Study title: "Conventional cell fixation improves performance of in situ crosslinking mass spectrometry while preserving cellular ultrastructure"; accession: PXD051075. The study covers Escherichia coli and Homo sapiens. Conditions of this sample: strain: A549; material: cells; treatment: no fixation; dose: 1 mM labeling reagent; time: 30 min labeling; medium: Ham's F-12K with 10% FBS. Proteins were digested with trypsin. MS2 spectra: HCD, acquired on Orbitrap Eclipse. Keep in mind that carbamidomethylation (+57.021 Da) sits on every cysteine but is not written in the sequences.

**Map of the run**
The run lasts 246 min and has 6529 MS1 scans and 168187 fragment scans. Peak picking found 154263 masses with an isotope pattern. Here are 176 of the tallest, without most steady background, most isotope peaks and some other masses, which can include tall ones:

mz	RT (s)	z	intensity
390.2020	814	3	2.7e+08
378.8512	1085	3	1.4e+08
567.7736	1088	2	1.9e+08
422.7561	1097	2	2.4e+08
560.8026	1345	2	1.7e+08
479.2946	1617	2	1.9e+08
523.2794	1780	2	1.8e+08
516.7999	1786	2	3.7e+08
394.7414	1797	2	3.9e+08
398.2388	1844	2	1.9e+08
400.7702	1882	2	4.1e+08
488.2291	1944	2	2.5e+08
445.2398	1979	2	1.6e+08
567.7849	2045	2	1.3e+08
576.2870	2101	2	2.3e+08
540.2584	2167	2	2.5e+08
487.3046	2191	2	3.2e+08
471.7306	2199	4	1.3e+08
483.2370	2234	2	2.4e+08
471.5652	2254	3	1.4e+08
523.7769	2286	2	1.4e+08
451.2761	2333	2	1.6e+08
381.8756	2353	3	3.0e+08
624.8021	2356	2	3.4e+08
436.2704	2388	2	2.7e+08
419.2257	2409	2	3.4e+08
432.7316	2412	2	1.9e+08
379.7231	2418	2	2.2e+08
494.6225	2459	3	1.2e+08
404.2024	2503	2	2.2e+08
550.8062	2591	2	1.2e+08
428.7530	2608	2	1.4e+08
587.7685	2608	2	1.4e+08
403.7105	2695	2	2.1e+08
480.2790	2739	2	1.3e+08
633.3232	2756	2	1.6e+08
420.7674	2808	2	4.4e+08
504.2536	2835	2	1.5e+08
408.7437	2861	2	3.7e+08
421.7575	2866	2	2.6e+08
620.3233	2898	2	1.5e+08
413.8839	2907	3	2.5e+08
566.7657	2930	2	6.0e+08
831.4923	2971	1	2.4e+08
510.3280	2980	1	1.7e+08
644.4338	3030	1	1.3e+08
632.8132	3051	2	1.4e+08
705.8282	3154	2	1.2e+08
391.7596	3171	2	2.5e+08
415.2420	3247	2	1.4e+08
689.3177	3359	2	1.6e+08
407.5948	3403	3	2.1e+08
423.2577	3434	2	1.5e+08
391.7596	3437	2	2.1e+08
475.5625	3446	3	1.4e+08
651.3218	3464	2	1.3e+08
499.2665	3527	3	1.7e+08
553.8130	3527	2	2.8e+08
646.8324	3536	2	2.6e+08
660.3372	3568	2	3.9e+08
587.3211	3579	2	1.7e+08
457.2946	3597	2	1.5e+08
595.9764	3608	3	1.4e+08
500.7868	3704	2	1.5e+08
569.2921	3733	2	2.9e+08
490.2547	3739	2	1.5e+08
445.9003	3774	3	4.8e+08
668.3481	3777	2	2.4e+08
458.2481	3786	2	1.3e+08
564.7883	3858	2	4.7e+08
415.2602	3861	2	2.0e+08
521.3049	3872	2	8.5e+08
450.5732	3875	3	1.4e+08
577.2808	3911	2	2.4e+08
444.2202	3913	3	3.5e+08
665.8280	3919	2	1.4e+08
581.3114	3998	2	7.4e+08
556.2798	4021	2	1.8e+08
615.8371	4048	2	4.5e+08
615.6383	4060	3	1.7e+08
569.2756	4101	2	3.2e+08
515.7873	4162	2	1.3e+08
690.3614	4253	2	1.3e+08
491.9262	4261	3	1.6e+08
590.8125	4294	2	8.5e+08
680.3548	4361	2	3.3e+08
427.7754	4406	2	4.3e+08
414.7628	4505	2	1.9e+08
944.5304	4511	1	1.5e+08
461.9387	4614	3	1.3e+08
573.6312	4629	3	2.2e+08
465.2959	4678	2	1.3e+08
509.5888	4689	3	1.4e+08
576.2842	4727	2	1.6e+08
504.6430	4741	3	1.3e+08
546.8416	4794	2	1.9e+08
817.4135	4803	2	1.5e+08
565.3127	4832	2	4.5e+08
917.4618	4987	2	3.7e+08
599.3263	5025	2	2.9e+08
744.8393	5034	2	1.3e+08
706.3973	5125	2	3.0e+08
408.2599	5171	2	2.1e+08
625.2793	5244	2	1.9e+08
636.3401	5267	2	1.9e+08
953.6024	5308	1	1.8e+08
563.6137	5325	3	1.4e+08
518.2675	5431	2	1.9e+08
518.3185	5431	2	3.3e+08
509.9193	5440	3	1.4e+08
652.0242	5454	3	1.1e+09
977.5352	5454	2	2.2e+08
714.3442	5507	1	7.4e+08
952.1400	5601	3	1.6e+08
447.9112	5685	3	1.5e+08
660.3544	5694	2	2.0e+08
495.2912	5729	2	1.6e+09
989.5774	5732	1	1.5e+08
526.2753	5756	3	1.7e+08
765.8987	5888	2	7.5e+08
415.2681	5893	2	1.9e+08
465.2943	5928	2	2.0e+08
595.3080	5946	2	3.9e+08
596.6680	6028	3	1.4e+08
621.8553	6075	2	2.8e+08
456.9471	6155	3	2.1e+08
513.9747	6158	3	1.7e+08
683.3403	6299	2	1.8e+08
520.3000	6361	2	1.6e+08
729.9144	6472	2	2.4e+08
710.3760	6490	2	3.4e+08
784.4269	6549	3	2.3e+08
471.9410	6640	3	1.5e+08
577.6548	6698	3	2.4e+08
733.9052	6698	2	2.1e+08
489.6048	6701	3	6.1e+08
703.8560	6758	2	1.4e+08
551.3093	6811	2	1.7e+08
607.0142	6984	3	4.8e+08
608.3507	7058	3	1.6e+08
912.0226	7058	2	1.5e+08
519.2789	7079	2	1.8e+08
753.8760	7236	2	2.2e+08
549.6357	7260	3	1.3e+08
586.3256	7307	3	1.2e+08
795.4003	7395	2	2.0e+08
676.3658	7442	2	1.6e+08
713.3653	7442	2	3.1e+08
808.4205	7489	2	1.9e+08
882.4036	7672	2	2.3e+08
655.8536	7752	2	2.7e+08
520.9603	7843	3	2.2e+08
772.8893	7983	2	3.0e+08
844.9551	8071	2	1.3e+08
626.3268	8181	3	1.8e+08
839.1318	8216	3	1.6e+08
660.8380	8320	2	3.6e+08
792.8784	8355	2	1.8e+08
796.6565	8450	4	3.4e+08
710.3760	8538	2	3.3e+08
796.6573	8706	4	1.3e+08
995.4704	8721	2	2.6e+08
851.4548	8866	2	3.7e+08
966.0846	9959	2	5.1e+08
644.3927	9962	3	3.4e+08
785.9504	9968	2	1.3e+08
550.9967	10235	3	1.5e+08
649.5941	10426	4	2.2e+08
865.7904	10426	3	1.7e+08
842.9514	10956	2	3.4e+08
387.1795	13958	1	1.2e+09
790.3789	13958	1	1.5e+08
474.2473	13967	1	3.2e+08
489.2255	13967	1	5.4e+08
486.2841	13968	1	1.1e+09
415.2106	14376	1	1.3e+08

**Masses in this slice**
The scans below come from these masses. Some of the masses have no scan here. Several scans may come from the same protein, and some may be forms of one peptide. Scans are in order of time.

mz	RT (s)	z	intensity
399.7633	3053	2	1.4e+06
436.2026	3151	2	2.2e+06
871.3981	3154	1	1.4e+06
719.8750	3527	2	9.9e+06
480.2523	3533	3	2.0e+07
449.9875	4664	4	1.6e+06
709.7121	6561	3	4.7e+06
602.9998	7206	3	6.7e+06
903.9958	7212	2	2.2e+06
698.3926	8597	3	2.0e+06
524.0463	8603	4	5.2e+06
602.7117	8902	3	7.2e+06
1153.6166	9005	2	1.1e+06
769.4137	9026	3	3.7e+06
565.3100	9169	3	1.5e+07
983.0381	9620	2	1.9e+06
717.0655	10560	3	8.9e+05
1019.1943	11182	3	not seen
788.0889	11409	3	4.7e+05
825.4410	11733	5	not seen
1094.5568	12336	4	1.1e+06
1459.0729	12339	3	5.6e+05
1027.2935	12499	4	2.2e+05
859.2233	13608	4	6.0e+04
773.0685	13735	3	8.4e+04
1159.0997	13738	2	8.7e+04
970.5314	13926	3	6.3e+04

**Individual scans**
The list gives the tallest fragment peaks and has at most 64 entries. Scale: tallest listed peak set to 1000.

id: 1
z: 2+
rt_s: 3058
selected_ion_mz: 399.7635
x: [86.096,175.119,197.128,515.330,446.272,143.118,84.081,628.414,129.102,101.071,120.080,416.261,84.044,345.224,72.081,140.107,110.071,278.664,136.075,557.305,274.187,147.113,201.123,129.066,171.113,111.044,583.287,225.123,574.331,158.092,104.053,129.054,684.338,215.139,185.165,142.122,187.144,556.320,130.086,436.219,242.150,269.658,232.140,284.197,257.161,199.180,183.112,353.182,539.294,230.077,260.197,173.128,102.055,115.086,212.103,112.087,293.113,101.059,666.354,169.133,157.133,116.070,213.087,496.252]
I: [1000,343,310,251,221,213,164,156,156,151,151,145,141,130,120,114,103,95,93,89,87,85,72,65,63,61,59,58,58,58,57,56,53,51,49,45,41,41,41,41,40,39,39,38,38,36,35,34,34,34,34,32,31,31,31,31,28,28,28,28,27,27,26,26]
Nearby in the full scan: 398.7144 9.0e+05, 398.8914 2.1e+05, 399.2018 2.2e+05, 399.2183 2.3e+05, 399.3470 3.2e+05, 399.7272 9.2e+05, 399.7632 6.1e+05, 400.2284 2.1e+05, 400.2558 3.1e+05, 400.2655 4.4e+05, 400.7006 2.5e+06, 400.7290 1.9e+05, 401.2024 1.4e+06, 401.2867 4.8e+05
Marked peaks: y1+ (175.119), y2+ (232.140), y3+ (416.261), y4+ (515.330), y5+ (628.414), b2+ (171.113), b3+ (284.197), y1-NH3+ (158.092), a2+ (143.118), internal K[+56.0262]G (242.150), V immonium (72.081), L/I immonium (86.096), R-NH3 immonium (112.087)
Possible sequences:
1. GLIVK[+56.0262]GR (favoured)
2. GLLVK[+56.0262]GR (outside chance)

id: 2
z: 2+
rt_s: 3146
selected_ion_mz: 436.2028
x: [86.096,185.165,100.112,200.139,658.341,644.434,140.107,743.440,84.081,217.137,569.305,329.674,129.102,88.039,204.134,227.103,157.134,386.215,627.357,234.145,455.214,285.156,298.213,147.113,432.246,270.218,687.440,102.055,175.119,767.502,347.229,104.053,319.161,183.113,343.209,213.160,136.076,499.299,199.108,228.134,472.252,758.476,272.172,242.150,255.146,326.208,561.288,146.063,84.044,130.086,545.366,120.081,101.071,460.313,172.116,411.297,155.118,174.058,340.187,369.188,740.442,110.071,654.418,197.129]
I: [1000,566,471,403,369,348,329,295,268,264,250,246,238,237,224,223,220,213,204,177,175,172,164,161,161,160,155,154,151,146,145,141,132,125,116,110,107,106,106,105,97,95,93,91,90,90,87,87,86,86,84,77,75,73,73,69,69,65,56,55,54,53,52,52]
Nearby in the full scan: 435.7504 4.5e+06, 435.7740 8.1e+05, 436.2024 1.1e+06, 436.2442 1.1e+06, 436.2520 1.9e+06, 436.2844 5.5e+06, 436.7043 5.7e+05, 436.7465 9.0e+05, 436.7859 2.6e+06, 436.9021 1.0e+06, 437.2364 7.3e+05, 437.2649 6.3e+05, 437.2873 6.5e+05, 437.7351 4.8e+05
Marked peaks: y1+ (175.119), y2+ (272.172), y3+ (343.209), y4+ (472.252), y5+ (569.305), y5++ (285.156), b1+ (174.058), y2-NH3+ (255.146), a1+ (146.063), E-H2O immonium (84.044), E immonium (102.055), M immonium (104.053)
Possible sequences:
1. [+42.0106]-MEPEAPR (probable)

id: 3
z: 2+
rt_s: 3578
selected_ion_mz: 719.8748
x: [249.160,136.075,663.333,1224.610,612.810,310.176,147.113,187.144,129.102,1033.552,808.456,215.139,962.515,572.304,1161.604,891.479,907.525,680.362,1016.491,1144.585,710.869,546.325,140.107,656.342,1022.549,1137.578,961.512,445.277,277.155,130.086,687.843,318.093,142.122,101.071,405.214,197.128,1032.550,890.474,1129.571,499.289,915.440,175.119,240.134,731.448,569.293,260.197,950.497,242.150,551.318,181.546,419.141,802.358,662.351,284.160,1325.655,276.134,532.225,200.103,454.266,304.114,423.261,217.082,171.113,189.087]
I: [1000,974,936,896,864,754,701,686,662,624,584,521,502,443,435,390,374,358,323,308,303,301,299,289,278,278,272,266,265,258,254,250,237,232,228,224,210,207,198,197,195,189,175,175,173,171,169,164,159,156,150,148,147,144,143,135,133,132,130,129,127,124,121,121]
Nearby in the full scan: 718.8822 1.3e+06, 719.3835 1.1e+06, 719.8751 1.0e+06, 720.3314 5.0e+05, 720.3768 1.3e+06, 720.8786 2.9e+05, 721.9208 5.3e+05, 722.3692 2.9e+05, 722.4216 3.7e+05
Marked peaks: y1+ (147.113), y2+ (310.176), y3+ (423.261), y4+ (551.318), y5+ (680.362), y6+ (808.456), y7+ (907.525), y7++ (454.266), y8+ (1022.549), y9+ (1137.578), y9++ (569.293), y10+ (1224.610), y10++ (612.810), y11+ (1325.655), y11++ (663.333), b2+ (215.139), b5+ (532.225), b9+ (1016.491), b10+ (1129.571), y1-H2O+ (129.102), y1-NH3+ (130.086), y5-H2O+ (662.351), b2-H2O+ (197.128), b3-H2O+ (284.160), a2+ (187.144), parent-H2O++ (710.869), internal TS (189.087), internal QI (242.150), internal IY-CO (249.160), internal IY (277.155), internal TSD (304.114), internal SDD (318.093), internal QIY (405.214), internal TSDD (419.141), internal KEQI (499.289), Q immonium (101.071), Y immonium (136.075)
Possible sequences:
1. LTSDDVKEQIYK (secure)

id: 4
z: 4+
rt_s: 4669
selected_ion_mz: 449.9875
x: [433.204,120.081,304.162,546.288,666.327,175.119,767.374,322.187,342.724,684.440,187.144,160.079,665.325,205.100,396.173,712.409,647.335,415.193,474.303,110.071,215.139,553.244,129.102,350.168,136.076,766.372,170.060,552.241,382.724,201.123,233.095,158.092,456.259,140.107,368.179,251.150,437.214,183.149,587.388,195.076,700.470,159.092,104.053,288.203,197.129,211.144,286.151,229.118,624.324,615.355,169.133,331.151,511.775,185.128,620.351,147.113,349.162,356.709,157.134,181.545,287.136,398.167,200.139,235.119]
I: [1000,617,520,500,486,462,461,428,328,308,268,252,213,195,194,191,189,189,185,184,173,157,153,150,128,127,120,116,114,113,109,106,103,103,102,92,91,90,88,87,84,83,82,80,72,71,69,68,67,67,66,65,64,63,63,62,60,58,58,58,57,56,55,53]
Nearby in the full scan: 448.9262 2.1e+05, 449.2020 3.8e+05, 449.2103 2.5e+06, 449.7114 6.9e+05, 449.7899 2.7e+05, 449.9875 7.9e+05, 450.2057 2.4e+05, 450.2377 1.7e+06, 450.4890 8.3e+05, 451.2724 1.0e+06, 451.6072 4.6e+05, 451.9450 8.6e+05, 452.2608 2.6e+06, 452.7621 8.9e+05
Marked peaks: y1+ (175.119), y2+ (304.162), y3+ (433.204), y4+ (546.288), y5+ (647.335), b3+ (349.162), y1-NH3+ (158.092), y2-H2O+ (286.151), y2-NH3+ (287.136), y3-H2O+ (415.193), b2-NH3+ (195.076), b3-H2O+ (331.151), H immonium (110.071), F immonium (120.081)
Possible sequences:
1. NPHLNKDLAFTLEER (probable)

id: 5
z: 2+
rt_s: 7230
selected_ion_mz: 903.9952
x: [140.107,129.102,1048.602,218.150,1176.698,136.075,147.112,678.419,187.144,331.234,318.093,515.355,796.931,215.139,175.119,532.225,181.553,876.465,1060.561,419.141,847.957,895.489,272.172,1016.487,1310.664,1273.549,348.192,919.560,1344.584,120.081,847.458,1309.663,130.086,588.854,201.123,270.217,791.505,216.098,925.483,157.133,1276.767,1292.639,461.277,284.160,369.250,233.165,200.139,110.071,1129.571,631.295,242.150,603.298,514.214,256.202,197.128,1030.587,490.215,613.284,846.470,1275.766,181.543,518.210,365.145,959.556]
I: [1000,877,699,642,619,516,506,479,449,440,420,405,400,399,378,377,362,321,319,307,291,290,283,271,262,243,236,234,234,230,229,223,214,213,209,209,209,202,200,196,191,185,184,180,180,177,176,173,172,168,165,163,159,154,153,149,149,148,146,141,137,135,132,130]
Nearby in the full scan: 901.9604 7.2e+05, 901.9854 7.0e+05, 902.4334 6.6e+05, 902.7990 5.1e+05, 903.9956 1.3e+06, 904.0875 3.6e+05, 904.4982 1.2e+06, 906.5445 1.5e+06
Compared with scan 3, this peptide measures about 368.24 Da heavier. Recurring here: that scan's b2+, b5+, b9+, b10+ and y1+. Shifted by that mass: that scan's y2+ to 678.419 (y5+ here), y3+ to 791.505 (y6+ here), y4+ to 919.560 (y7+ here), y5+ to 1048.602 (y8+ here), y6+ to 1176.698 (y9+ here).
Marked peaks: y1+ (147.112), y2+ (218.150), y3+ (331.234), y4+ (515.355), y5+ (678.419), y6+ (791.505), y7+ (919.560), y8+ (1048.602), y9+ (1176.698), y9++ (588.854), y10+ (1275.766), y13++ (796.931), y14++ (847.458), b2+ (215.139), b5+ (532.225), b6+ (631.295), b9+ (1016.487), b10+ (1129.571), b11+ (1292.639), y1-H2O+ (129.102), y1-NH3+ (130.086), y2-H2O+ (200.139), y2-NH3+ (201.123), y8-H2O+ (1030.587), b2-H2O+ (197.128), b3-H2O+ (284.160), b5-H2O+ (514.214), b6-H2O+ (613.284), a2+ (187.144), a6+ (603.298), parent-NH3++ (895.489), internal QI (242.150), internal SDD (318.093), internal YK[+56.0262] (348.192), internal K[+56.0262]LA (369.250), internal TSDD (419.141), internal IYK[+56.0262] (461.277), Y immonium (136.075), y14++ 13C (847.957), y10+ 13C (1276.767)
Possible sequences:
1. LTSDDVKEQIYK[+56.0262]LAK (probable)

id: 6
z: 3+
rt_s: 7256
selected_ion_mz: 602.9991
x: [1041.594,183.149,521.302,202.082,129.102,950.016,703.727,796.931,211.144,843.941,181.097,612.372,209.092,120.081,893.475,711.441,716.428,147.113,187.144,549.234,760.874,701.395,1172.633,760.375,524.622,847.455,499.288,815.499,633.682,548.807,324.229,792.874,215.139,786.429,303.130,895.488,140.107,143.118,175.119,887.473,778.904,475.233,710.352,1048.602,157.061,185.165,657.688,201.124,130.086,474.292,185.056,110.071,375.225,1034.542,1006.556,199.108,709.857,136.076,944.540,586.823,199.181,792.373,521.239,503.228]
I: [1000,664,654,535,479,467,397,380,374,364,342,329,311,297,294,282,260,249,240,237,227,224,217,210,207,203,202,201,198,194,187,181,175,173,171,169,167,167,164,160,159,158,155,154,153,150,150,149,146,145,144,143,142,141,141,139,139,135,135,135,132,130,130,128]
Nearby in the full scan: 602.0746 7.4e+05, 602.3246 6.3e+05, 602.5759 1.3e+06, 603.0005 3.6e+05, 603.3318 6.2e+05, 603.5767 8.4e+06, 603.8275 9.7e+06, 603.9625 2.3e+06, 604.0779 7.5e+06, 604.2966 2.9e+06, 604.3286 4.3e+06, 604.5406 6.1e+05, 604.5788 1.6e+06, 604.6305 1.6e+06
Marked peaks: y1+ (147.113), y8+ (1048.602), y13++ (796.931), y14++ (847.455), b2+ (215.139), y1-H2O+ (129.102), y1-NH3+ (130.086), y2-NH3+ (201.124), a2+ (187.144), Y immonium (136.076)
Possible sequences:
1. LTSDDVKEQIYK[+56.0262]LAK (outside chance)

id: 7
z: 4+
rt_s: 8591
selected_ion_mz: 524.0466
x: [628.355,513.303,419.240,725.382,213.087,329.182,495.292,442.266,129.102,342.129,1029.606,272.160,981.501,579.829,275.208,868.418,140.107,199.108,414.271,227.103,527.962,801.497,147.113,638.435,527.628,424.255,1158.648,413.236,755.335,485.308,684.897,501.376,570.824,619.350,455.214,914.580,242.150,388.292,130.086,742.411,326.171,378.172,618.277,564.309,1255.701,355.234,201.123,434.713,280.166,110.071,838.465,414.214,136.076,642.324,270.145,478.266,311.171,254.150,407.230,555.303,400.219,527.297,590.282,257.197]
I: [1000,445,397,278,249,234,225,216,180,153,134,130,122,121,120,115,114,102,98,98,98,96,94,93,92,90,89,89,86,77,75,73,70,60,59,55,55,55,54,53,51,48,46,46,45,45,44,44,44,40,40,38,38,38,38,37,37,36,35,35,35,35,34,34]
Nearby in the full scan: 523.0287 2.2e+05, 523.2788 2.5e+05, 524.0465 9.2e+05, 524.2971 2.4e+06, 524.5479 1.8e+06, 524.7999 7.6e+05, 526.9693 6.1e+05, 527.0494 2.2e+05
Marked peaks: y1+ (147.113), y2+ (275.208), y3+ (388.292), y4+ (501.376), y5+ (638.435), y6+ (801.497), y7+ (914.580), y8+ (1029.606), y9+ (1158.648), y9++ (579.829), y10+ (1255.701), y10++ (628.355), y10+++ (419.240), y11++ (684.897), y12++ (742.411), y13+++ (527.628), b2+ (272.160), b3+ (329.182), b4+ (442.266), b5+ (513.303), b7+ (725.382), b8+ (838.465), y1-H2O+ (129.102), y1-NH3+ (130.086), y2-H2O+ (257.197), y9-H2O++ (570.824), y10-H2O++ (619.350), b2-H2O+ (254.150), b3-H2O+ (311.171), b4-H2O+ (424.255), b5-H2O+ (495.292), a4+ (414.271), a5+ (485.308), internal PE-CO (199.108), internal PD (213.087), internal PE (227.103), internal K[+56.0262]G (242.150), internal PDL (326.171), internal PED (342.129), internal K[+56.0262]GL (355.234), internal LYH (414.214), internal DLPE (455.214), internal LYHL (527.297), internal PEDLY (618.277), internal PEDLYH (755.335), H immonium (110.071), Y immonium (136.076), y13+++ 13C (527.962)
Possible sequences:
1. SK[+56.0262]GLAPDLPEDLYHLIKK (favoured)

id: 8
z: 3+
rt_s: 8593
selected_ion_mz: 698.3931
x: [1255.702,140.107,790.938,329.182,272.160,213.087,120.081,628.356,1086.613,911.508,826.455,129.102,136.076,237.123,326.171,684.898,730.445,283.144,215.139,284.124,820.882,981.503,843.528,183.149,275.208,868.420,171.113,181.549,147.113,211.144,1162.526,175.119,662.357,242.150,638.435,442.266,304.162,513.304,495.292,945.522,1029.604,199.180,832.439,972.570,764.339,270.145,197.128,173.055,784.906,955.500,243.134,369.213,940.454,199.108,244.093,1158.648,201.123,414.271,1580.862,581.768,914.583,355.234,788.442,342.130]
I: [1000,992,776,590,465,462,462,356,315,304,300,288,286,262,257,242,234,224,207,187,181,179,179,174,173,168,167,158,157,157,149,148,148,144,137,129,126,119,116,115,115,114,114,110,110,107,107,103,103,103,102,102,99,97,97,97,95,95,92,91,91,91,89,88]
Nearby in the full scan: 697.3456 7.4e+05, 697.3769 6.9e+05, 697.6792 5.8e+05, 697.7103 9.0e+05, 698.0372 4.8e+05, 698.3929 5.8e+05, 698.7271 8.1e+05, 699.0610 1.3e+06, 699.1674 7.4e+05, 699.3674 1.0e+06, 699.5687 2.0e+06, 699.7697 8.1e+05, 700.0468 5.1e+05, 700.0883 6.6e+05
Marked peaks: y1+ (147.113), y2+ (275.208), y5+ (638.435), y7+ (914.583), y8+ (1029.604), y9+ (1158.648), y10+ (1255.702), y10++ (628.356), y11++ (684.898), y13+ (1580.862), y13++ (790.938), y14++ (826.455), y16++ (911.508), b2+ (272.160), b3+ (329.182), b4+ (442.266), b5+ (513.304), y1-H2O+ (129.102), b5-H2O+ (495.292), a4+ (414.271), internal GL (171.113), internal LP-CO (183.149), internal LP (211.144), internal PD (213.087), internal K[+56.0262]G (242.150), internal APD (284.124), internal PDL (326.171), internal PED (342.130), internal K[+56.0262]GL (355.234), Y immonium (136.076)
Possible sequences:
1. SK[+56.0262]GLAPDLPEDLYHLIKK (probable)

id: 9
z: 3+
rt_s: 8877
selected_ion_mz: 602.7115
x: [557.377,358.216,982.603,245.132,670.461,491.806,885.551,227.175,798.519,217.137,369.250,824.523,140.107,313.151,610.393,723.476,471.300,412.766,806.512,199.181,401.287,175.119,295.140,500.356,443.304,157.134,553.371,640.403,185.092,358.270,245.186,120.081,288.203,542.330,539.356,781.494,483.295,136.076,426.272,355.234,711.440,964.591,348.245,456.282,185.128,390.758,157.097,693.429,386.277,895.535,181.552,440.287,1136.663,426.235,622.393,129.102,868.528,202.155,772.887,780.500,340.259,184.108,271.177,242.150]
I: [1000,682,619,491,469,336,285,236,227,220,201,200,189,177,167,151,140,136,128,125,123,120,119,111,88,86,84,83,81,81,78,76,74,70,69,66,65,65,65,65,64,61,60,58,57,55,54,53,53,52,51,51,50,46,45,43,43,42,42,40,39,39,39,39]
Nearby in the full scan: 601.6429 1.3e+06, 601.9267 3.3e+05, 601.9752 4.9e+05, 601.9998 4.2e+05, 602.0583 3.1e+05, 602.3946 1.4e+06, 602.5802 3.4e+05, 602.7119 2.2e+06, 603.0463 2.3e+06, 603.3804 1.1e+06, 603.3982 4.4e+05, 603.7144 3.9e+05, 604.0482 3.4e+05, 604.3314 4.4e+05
Marked peaks: y1+ (175.119), y2+ (288.203), y3+ (401.287), y4+ (500.356), y5+ (557.377), y6+ (670.461), y7+ (798.519), y8+ (885.551), y9+ (982.603), y9++ (491.806), y10++ (542.330), b2+ (185.128), b3+ (369.250), b4+ (553.371), b5+ (610.393), b6+ (723.476), b7+ (824.523), b7++ (412.766), b10+ (1136.663), y2-NH3+ (271.177), y7-NH3+ (781.494), y8-NH3+ (868.528), y9-H2O+ (964.591), y9-NH3++ (483.295), b7-H2O+ (806.512), a2+ (157.134), internal GV-CO (129.102), internal GV (157.097), internal PS (185.092), internal IL-CO (199.181), internal IL (227.175), internal K[+56.0262]G (242.150), internal PSQ-H2O (295.140), internal PSQ (313.151), internal K[+56.0262]GL (355.234), internal PSQI (426.235), internal K[+56.0262]K[+56.0262]G (426.272), internal AK[+56.0262]K[+56.0262] (440.287), internal K[+56.0262]GLT (456.282), internal K[+56.0262]K[+56.0262]GL (539.356)
Possible sequences:
1. LAK[+56.0262]K[+56.0262]GLTPSQIGVILR (probable)

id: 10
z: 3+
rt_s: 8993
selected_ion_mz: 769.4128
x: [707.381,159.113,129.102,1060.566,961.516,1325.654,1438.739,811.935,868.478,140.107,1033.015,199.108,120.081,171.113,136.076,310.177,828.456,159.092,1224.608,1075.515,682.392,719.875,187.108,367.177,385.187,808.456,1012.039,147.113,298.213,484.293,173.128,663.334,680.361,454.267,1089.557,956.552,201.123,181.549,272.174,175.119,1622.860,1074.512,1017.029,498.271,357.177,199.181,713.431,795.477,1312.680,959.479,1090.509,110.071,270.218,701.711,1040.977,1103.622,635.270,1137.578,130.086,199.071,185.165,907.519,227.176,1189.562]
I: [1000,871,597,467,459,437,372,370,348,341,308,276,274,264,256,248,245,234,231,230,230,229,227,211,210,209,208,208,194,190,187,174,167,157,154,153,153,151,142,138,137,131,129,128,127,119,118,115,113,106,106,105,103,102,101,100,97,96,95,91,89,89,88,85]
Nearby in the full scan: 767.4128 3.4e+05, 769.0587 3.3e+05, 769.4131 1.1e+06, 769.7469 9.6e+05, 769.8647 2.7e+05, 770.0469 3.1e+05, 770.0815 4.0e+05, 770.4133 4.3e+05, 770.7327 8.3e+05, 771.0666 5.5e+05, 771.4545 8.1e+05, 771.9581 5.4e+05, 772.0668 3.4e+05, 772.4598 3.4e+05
Compared with scan 3, this peptide measures about 867.48 Da heavier. Shared peaks include scan 3's y5+, y6+, y7+, y7++, y9+, y10+, y11+ and y11++.
Marked peaks: y1+ (147.113), y2+ (310.177), y5+ (680.361), y6+ (808.456), y7+ (907.519), y7++ (454.267), y9+ (1137.578), y10+ (1224.608), y11+ (1325.654), y11++ (663.334), y12+ (1438.739), y12++ (719.875), y13+ (1622.860), y13++ (811.935), y15++ (961.516), y16++ (1012.039), y17++ (1060.566), y17+++ (707.381), b2+ (187.108), y1-H2O+ (129.102), y1-NH3+ (130.086), a2+ (159.113), internal PT-CO (171.113), internal PT (199.108), internal LK[+56.0262]-CO (270.218), internal LK[+56.0262] (298.213), internal PTW-H2O (367.177), internal PTW (385.187), internal WLK[+56.0262] (484.293), internal PTWL (498.271), internal PTWLK[+56.0262] (682.392), internal PTWLK[+56.0262]L (795.477), Y immonium (136.076), W immonium (159.092)
Possible sequences:
1. SVPTWLK[+56.0262]LTSDDVKEQIYK (probable)

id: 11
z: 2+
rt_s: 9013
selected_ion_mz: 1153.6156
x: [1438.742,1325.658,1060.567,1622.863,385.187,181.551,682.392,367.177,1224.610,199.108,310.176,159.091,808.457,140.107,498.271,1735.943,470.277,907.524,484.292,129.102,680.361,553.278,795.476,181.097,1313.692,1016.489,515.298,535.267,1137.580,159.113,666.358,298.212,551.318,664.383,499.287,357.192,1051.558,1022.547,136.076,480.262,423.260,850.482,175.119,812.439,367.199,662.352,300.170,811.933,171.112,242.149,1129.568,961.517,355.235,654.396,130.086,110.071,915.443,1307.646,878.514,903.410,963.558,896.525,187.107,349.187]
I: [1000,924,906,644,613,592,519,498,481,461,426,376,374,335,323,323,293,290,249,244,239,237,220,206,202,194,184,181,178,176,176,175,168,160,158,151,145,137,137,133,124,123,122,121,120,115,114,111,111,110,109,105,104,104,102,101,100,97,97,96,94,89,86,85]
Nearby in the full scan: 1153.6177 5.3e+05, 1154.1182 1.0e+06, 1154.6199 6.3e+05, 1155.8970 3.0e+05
The same neutral mass as scan 10, in a different charge state and at about the same time. Recurring here: that scan's y9+, y10+, y11+, y12+, y13+, y13++, y15++ and y17++.
Marked peaks: y2+ (310.176), y3+ (423.260), y4+ (551.318), y5+ (680.361), y6+ (808.457), y7+ (907.524), y8+ (1022.547), y9+ (1137.580), y10+ (1224.610), y11+ (1325.658), y12+ (1438.742), y13+ (1622.863), y13++ (811.933), y14+ (1735.943), y15++ (961.517), y17++ (1060.567), b2+ (187.107), y1-H2O+ (129.102), y1-NH3+ (130.086), y5-H2O+ (662.352), y11-H2O+ (1307.646), y17-H2O++ (1051.558), b4-H2O+ (367.199), b5-H2O+ (553.278), b6-H2O+ (666.358), b7-H2O+ (850.482), b8-H2O+ (963.558), a2+ (159.113), internal PT-CO (171.112), internal PT-H2O (181.097), internal PT (199.108), internal QI (242.149), internal LK[+56.0262] (298.212), internal WL (300.170), internal PTW-H2O (367.177), internal PTW (385.187), internal WLK[+56.0262] (484.292), internal PTWL (498.271), internal KEQI (499.287), internal PTWLK[+56.0262] (682.392), internal PTWLK[+56.0262]L (795.476), Y immonium (136.076), W immonium (159.091), y13++ 13C (812.439)
Possible sequences:
1. SVPTWLK[+56.0262]LTSDDVKEQIYK (probable)

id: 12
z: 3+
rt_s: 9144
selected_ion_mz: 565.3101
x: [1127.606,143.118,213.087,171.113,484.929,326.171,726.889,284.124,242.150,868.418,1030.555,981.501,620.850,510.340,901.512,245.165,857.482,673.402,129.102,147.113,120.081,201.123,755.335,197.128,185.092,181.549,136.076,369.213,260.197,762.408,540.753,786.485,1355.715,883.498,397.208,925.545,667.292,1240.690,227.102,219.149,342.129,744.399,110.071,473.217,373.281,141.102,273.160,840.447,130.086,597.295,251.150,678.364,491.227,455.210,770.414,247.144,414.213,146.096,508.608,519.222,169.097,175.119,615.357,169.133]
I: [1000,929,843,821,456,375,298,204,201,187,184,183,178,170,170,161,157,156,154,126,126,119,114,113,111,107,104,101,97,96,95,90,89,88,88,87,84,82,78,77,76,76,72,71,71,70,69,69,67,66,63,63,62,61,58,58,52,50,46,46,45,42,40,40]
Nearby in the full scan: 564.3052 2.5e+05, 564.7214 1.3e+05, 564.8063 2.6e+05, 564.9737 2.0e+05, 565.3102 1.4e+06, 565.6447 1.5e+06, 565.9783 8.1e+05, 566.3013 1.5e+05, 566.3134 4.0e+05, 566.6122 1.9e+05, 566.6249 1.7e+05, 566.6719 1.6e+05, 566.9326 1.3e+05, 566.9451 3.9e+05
Marked peaks: y1+ (147.113), y2+ (260.197), y3+ (373.281), y4+ (510.340), y5+ (673.402), y6+ (786.485), y7+ (901.512), y8+ (1030.555), y9+ (1127.606), y10+ (1240.690), y10++ (620.850), y11+ (1355.715), y11++ (678.364), y12++ (726.889), y12+++ (484.929), y13++ (762.408), y13+++ (508.608), b2+ (171.113), b3+ (242.150), y1-H2O+ (129.102), y1-NH3+ (130.086), y7-H2O+ (883.498), a2+ (143.118), internal AP-CO (141.102), internal AP (169.097), internal PD-CO (185.092), internal PD (213.087), internal PE (227.102), internal HL (251.150), internal APD (284.124), internal PDL (326.171), internal PED (342.129), internal LAPD (397.208), internal LYH (414.213), internal DLPE (455.210), internal PDLPED (667.292), internal PEDLYH (755.335), H immonium (110.071), Y immonium (136.076)
Possible sequences:
1. GLAPDLPEDLYHLIK (secure)

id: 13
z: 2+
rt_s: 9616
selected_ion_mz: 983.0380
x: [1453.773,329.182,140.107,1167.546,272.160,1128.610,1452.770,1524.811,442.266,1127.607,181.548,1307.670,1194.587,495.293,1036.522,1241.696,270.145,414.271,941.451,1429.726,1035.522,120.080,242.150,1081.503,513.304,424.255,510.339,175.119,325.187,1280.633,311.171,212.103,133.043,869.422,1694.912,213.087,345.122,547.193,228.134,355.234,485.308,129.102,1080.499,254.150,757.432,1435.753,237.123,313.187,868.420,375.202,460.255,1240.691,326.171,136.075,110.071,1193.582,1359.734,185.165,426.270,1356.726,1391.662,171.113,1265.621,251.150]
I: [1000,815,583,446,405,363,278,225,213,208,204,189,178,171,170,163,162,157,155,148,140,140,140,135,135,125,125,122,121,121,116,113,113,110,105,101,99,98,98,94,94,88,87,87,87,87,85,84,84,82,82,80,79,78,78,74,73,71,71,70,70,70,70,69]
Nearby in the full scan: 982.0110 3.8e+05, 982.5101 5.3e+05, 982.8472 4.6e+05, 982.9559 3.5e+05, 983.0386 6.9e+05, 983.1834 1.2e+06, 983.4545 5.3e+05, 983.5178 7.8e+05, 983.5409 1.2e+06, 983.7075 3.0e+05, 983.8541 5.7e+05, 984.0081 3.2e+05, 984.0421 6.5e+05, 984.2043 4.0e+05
Marked peaks: y4+ (510.339), y9+ (1127.607), y10+ (1240.691), y12+ (1452.770), b2+ (272.160), b3+ (329.182), b4+ (442.266), b5+ (513.304), y1-H2O+ (129.102), y12-NH3+ (1435.753), b2-H2O+ (254.150), b3-H2O+ (311.171), b4-H2O+ (424.255), b5-H2O+ (495.293), a4+ (414.271), a5+ (485.308), internal GLA (242.150), internal PDL (326.171), internal K[+56.0262]GL (355.234), internal K[+56.0262]GLA (426.270), H immonium (110.071), Y immonium (136.075)
Possible sequences:
1. SK[+56.0262]GLAPDLPEDLYHLIK (uncertain)

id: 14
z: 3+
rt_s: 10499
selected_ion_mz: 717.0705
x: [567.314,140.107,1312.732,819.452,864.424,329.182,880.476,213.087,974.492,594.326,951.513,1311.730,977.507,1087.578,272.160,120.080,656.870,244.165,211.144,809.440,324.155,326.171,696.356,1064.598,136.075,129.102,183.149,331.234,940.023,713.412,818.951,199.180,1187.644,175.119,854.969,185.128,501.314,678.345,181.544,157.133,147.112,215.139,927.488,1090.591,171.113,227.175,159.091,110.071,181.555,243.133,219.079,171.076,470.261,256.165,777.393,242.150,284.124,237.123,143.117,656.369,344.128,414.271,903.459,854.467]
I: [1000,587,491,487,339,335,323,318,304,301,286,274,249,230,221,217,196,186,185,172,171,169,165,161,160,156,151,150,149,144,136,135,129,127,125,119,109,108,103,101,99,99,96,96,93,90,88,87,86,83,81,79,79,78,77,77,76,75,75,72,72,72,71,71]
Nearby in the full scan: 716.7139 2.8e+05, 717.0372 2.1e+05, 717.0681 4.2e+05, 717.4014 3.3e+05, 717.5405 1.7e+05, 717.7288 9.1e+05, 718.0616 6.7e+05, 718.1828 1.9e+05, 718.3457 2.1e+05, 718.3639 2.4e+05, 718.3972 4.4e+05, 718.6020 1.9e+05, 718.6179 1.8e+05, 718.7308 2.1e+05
Marked peaks: y1+ (147.112), y2+ (331.234), y10+ (1311.730), y10++ (656.369), y13++ (818.951), y14++ (854.467), b2+ (272.160), b3+ (329.182), y1-H2O+ (129.102), a2+ (244.165), H immonium (110.071), Y immonium (136.075), y14++ 13C (854.969)
Possible sequences:
1. SK[+56.0262]GLAPDLPEDLYHLIK[+56.0262]K (uncertain)

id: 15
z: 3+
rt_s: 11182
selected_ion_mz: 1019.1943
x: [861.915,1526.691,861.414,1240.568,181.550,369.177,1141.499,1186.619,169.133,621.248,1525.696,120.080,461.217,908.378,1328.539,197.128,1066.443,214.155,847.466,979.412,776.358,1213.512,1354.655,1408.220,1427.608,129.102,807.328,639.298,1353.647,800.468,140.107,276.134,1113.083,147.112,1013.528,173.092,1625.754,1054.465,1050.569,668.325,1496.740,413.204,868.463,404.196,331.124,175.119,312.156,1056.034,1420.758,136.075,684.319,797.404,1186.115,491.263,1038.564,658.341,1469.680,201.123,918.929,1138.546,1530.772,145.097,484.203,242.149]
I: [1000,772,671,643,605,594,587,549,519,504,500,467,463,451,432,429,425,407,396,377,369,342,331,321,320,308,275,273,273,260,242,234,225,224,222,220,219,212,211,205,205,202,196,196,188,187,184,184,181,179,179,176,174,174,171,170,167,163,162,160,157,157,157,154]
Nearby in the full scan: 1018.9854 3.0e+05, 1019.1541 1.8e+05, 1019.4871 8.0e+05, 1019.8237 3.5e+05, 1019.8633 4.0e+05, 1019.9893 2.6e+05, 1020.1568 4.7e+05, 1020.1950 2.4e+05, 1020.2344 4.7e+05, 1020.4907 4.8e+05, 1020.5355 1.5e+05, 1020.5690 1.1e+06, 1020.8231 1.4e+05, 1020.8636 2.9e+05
Marked peaks: y1+ (175.119), y7+ (868.463), y13+ (1496.740), y19++ (1056.034), y21++ (1186.115), b2+ (242.149), b6-NH3+ (668.325), a2+ (214.155), F immonium (120.080)
Possible sequences:
1. QITDNIFLTTAEVIAQQVSDKHLEEGR (uncertain)
Likely also present: TAFQEALDAAGDKLVVVDFSATWCGPCK/3 at m/z 1019.48, with y1+ (147.112), b2+ (173.092), y3+ (404.196), y4+ (461.217), y5+ (621.248), y6+ (807.328), y7+ (908.378), y8+ (979.412), y9+ (1066.443), y10+ (1213.512), y11+ (1328.539), y12+ (1427.608), b15+ (1530.772)

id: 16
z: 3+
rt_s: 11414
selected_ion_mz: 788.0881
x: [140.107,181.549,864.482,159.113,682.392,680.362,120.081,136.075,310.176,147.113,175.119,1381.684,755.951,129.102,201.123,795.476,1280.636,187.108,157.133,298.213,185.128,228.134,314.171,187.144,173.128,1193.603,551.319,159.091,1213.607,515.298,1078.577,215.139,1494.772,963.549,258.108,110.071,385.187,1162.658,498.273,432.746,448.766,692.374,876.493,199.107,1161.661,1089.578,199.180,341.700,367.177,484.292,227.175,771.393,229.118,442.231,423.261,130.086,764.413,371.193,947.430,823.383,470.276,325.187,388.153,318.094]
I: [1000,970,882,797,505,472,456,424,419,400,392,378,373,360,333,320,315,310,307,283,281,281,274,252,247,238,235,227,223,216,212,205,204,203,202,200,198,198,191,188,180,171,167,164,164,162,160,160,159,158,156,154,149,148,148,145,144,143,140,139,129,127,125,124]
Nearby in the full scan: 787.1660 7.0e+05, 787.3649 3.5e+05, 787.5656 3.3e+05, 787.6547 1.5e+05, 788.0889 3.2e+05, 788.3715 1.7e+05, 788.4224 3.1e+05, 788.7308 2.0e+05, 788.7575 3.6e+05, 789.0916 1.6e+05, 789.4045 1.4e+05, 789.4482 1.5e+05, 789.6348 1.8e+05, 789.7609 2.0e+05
Against scan 11, the neutral mass is about 56.03 Da heavier. Recurring here: scan 11's b2+, y2+, y3+, y4+ and y5+. Moved by the same mass: scan 11's y6+ to 864.482, y7+ to 963.549, y8+ to 1078.577, y9+ to 1193.603, y10+ to 1280.636.
Marked peaks: y1+ (147.113), y2+ (310.176), y3+ (423.261), y4+ (551.319), y5+ (680.362), y6+ (864.482), y6++ (432.746), y7+ (963.549), y8+ (1078.577), y9+ (1193.603), y10+ (1280.636), y11+ (1381.684), y12+ (1494.772), b2+ (187.108), y1-H2O+ (129.102), y1-NH3+ (130.086), a2+ (159.113), internal SDD (318.094), internal PTW-H2O (367.177), internal EQI (371.193), internal PTW (385.187), internal K[+56.0262]EQ (442.231), internal WLK[+56.0262] (484.292), internal PTWL (498.273), internal PTWLK[+56.0262] (682.392), internal PTWLK[+56.0262]L (795.476), Y immonium (136.075), W immonium (159.091)
Possible sequences:
1. SVPTWLK[+56.0262]LTSDDVK[+56.0262]EQIYK (probable)

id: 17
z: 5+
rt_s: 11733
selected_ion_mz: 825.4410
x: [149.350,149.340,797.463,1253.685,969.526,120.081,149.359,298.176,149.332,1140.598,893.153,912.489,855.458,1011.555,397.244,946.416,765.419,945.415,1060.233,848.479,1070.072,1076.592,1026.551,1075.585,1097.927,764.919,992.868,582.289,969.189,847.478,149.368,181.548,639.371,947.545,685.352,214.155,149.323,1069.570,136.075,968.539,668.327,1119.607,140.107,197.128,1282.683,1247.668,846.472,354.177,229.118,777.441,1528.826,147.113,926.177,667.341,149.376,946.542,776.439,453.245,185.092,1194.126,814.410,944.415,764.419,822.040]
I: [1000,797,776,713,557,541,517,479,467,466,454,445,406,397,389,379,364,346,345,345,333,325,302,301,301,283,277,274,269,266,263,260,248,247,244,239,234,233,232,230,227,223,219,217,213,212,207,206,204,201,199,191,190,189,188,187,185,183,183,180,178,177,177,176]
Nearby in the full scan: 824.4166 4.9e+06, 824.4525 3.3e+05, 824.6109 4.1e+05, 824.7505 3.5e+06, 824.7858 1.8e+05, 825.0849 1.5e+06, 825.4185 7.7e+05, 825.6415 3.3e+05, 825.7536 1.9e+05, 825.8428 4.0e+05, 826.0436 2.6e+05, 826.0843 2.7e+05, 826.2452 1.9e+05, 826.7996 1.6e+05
Marked peaks: y16++ (968.539), y18++ (1069.570), y22++ (1282.683), y22+++ (855.458), y23+++ (893.153), y24+++ (926.177), y25+++ (969.189), y26+++ (992.868), y27+++ (1026.551), y28+++ (1060.233), y29+++ (1097.927), b6+ (685.352), b6-H2O+ (667.341), b6-NH3+ (668.327), b7-H2O+ (814.410), a2+ (214.155), parent-NH3^5 (822.040), F immonium (120.081), Y immonium (136.075), y25+++ 13C (969.526), y18++ 13C (1070.072)
Possible sequences:
1. QITDNIFLTTAEVIAQQVSDKHLEEGRLYPPLNTIR (probable)

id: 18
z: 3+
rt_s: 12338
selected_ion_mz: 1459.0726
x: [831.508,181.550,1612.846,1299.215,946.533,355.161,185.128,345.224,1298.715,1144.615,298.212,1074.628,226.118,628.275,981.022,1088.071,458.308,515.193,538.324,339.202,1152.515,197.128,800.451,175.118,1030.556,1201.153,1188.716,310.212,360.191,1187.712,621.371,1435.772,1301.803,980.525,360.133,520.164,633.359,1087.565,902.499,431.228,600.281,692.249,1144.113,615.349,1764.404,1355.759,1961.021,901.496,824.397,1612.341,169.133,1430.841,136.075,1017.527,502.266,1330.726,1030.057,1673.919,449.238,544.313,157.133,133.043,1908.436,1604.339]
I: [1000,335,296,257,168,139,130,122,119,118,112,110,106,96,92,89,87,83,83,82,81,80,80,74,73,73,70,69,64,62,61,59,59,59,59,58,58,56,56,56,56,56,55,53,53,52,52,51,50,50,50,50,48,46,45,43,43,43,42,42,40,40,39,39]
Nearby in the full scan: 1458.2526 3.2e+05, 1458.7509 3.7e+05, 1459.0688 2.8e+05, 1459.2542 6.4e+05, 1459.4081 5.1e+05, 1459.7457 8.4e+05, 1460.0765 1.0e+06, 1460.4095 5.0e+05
Marked peaks: y1+ (175.118), y3+ (345.224), y4+ (458.308), y5+ (621.371), y7+ (831.508), y8+ (946.533), y9+ (1074.628), y10+ (1187.712), y17++ (980.525), y18++ (1030.057), y19++ (1087.565), y20++ (1144.113), y23++ (1298.715), y28++ (1612.341), b2+ (185.128), b3+ (298.212), b6+ (633.359), b11+ (1152.515), b5-H2O+ (544.313), b6-H2O+ (615.349), a2+ (157.133), internal PV-CO (169.133), internal PV (197.128), internal PQ (226.118), internal LPV (310.212), internal PQE (355.161), internal GGMN (360.133), internal ALYT (449.238), internal PQEC (515.193), internal PVILD (538.324), internal PQECL (628.275), C(cam) immonium (133.043), Y immonium (136.075), y17++ 13C (981.022), y18++ 13C (1030.556), y19++ 13C (1088.071), y20++ 13C (1144.615), y10+ 13C (1188.716), y23++ 13C (1299.215)
Possible sequences:
1. LALYTACGGMNPQECLPVILDVGTENEELLKDPLYIGLR (probable)

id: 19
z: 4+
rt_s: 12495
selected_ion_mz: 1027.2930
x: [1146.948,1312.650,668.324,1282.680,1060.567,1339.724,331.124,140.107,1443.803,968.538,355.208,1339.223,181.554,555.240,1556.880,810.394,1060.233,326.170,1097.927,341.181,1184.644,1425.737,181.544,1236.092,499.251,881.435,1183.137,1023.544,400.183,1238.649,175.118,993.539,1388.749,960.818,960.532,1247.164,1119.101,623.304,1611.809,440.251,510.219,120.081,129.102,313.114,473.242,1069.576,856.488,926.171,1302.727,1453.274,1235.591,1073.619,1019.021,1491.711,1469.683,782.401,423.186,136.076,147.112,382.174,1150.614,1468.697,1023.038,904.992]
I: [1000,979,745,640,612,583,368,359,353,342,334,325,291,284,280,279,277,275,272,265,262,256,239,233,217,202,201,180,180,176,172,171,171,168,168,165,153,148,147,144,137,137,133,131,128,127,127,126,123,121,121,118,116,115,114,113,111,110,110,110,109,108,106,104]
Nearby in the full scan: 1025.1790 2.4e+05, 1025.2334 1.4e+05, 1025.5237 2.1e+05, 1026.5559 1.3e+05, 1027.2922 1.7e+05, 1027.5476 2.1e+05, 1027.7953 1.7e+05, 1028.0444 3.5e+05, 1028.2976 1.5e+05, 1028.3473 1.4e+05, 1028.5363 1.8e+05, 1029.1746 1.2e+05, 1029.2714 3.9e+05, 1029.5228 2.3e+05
Compared with scan 17, this peptide measures about 17.03 Da lighter. The peaks in common include that scan's y16++, y18++, y22++, y24+++, y28+++ and y29+++. Moved by the same mass: scan 17's b6+ to 668.324.
Marked peaks: y1+ (175.118), y16++ (968.538), y18++ (1069.576), y19++ (1119.101), y20++ (1183.137), y21++ (1247.164), y22++ (1282.680), y23++ (1339.223), y24++ (1388.749), y24+++ (926.171), y25++ (1453.274), y28+++ (1060.233), y29+++ (1097.927), y30+++ (1146.948), y31+++ (1184.644), b3+ (326.170), b5+ (555.240), b6+ (668.324), y18-H2O++ (1060.567), y21-NH3++ (1238.649), b4-H2O+ (423.186), b12-H2O+ (1312.650), parent-NH3++++ (1023.038), internal TDN-H2O (313.114), internal TDN (331.124), F immonium (120.081), Y immonium (136.076), y23++ 13C (1339.724)
Possible sequences:
1. [-17.0265]-QITDNIFLTTAEVIAQQVSDKHLEEGRLYPPLNTIR (probable)

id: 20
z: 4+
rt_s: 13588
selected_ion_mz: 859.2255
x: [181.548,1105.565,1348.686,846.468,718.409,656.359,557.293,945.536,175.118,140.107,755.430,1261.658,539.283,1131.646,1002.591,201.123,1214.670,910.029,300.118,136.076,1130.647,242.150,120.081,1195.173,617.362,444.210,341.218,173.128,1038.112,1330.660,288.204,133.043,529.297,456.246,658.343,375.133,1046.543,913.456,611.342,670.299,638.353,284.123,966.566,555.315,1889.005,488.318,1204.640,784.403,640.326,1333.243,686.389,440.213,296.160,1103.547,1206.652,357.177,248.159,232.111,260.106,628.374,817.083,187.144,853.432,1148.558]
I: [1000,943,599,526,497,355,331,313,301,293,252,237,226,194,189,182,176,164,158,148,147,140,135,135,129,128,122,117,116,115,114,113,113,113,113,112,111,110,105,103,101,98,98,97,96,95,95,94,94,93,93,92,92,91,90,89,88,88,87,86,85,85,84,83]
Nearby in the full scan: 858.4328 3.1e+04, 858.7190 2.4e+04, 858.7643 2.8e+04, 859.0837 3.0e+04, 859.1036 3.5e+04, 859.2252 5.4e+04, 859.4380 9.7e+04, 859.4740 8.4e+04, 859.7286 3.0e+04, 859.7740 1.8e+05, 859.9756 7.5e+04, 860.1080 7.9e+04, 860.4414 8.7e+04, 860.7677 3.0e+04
Marked peaks: y11+ (1214.670), y17++ (910.029), y18++ (966.566), y22++ (1130.647), b2+ (201.123), b4+ (444.210), b6+ (658.343), b9+ (1046.543), b6-H2O+ (640.326), a2+ (173.128), F immonium (120.081)
Possible sequences:
1. LSDQTILFQGAGEAALGIAHLIVMALEKEGLPK (probable)

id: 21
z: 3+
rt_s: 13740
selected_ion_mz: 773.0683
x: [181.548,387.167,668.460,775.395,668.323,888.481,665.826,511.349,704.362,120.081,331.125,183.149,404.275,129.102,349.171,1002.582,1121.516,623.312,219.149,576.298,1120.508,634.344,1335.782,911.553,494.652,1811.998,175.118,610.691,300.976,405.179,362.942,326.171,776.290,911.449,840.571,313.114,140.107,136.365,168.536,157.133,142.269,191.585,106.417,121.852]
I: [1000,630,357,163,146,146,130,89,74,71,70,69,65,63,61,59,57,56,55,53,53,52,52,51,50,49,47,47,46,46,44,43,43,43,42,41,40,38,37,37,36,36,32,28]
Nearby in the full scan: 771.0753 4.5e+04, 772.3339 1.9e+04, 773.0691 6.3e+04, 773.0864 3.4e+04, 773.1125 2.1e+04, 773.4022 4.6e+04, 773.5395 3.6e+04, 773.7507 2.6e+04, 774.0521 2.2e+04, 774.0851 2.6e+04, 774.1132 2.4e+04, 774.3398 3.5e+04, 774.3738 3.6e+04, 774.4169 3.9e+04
Marked peaks: y3+ (349.171), y5+ (576.298), y6+ (704.362), y7+ (775.395), y8+ (888.481), b3+ (326.171), b6+ (668.323), y1-H2O+ (129.102), b8-NH3+ (911.449), F immonium (120.081)
Possible sequences:
1. [-17.0265]-QITDNIFLTTAEVIAQQVSDK (probable)

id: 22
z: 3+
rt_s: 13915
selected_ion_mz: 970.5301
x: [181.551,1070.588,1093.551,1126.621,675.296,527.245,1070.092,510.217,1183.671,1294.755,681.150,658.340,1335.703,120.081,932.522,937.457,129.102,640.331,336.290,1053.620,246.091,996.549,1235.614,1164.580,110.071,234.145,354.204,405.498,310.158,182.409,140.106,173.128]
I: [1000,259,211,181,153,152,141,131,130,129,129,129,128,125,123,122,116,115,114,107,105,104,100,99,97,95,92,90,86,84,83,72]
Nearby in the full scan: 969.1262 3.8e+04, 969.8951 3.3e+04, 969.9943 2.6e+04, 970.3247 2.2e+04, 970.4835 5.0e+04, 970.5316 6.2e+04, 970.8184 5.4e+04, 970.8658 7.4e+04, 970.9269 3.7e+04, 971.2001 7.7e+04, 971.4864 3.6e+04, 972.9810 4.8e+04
Marked peaks: y9+ (1053.620), y12+ (1294.755), y19++ (932.522), y20++ (996.549), y21++ (1070.092), y22++ (1126.621), b6+ (658.340), y1-H2O+ (129.102), b5-H2O+ (527.245), b6-H2O+ (640.331), a2+ (173.128), H immonium (110.071), F immonium (120.081), y21++ 13C (1070.588)
Possible sequences:
1. LSDQTILFQGAGEAALGIAHLIVMALEK (uncertain)

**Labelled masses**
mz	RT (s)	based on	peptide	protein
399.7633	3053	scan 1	GLIVK[+56.0262]GR (I or L uncertain)	ME1 (or a close relative)
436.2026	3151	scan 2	[+42.0106]-MEPEAPR	ME1
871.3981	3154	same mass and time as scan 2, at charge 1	[+42.0106]-MEPEAPR	ME1
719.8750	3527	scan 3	LTSDDVKEQIYK	RPS13
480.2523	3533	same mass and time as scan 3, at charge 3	LTSDDVKEQIYK	RPS13
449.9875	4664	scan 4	NPHLNKDLAFTLEER	ME1
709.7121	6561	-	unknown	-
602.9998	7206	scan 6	LTSDDVKEQIYK[+56.0262]LAK (only a guess)	RPS13, if the peptide is right
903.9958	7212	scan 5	LTSDDVKEQIYK[+56.0262]LAK	RPS13
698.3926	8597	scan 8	SK[+56.0262]GLAPDLPEDLYHLIKK	RPS13
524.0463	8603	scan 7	SK[+56.0262]GLAPDLPEDLYHLIKK (uncertain)	RPS13, if the peptide is right
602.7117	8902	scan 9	LAK[+56.0262]K[+56.0262]GLTPSQIGVILR	RPS13
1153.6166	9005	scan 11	SVPTWLK[+56.0262]LTSDDVKEQIYK	RPS13
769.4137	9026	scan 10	SVPTWLK[+56.0262]LTSDDVKEQIYK	RPS13
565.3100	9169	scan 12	GLAPDLPEDLYHLIK	RPS13
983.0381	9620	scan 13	SK[+56.0262]GLAPDLPEDLYHLIK (only a guess)	RPS13, if the peptide is right
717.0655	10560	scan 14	SK[+56.0262]GLAPDLPEDLYHLIK[+56.0262]K (only a guess)	RPS13, if the peptide is right
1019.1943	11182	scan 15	QITDNIFLTTAEVIAQQVSDKHLEEGR (uncertain)	ME1, if the peptide is right
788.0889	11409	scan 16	SVPTWLK[+56.0262]LTSDDVK[+56.0262]EQIYK	RPS13
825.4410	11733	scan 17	QITDNIFLTTAEVIAQQVSDKHLEEGRLYPPLNTIR	ME1
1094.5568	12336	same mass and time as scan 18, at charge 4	LALYTACGGMNPQECLPVILDVGTENEELLKDPLYIGLR	ME1
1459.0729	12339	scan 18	LALYTACGGMNPQECLPVILDVGTENEELLKDPLYIGLR	ME1
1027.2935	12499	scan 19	[-17.0265]-QITDNIFLTTAEVIAQQVSDKHLEEGRLYPPLNTIR	ME1
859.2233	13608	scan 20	LSDQTILFQGAGEAALGIAHLIVMALEKEGLPK	ME1
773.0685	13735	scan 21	[-17.0265]-QITDNIFLTTAEVIAQQVSDK	ME1
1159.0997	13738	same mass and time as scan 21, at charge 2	[-17.0265]-QITDNIFLTTAEVIAQQVSDK	ME1
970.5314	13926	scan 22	LSDQTILFQGAGEAALGIAHLIVMALEK (uncertain)	ME1, if the peptide is right

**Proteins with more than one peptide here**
- Scans 1, 2, 4, 17, 18, 19, 20 and 21: 7 peptides of NADP-dependent malic enzyme (ME1, P48163). These scans cover residues 1-7, 21-35, 174-212, 292-324, 338-344 and 472-507 of its 572 residues. 1 of the peptides could also come from a close relative. Scans 15 and 22 may belong here too.
- Scans 3, 5, 8, 9, 10, 11, 12 and 16: 6 peptides of Small ribosomal subunit protein uS15 (RPS13, P62277). These scans cover residues 21-55 and 77-94 of its 151 residues. Scans 6, 7, 13 and 14 may belong here too.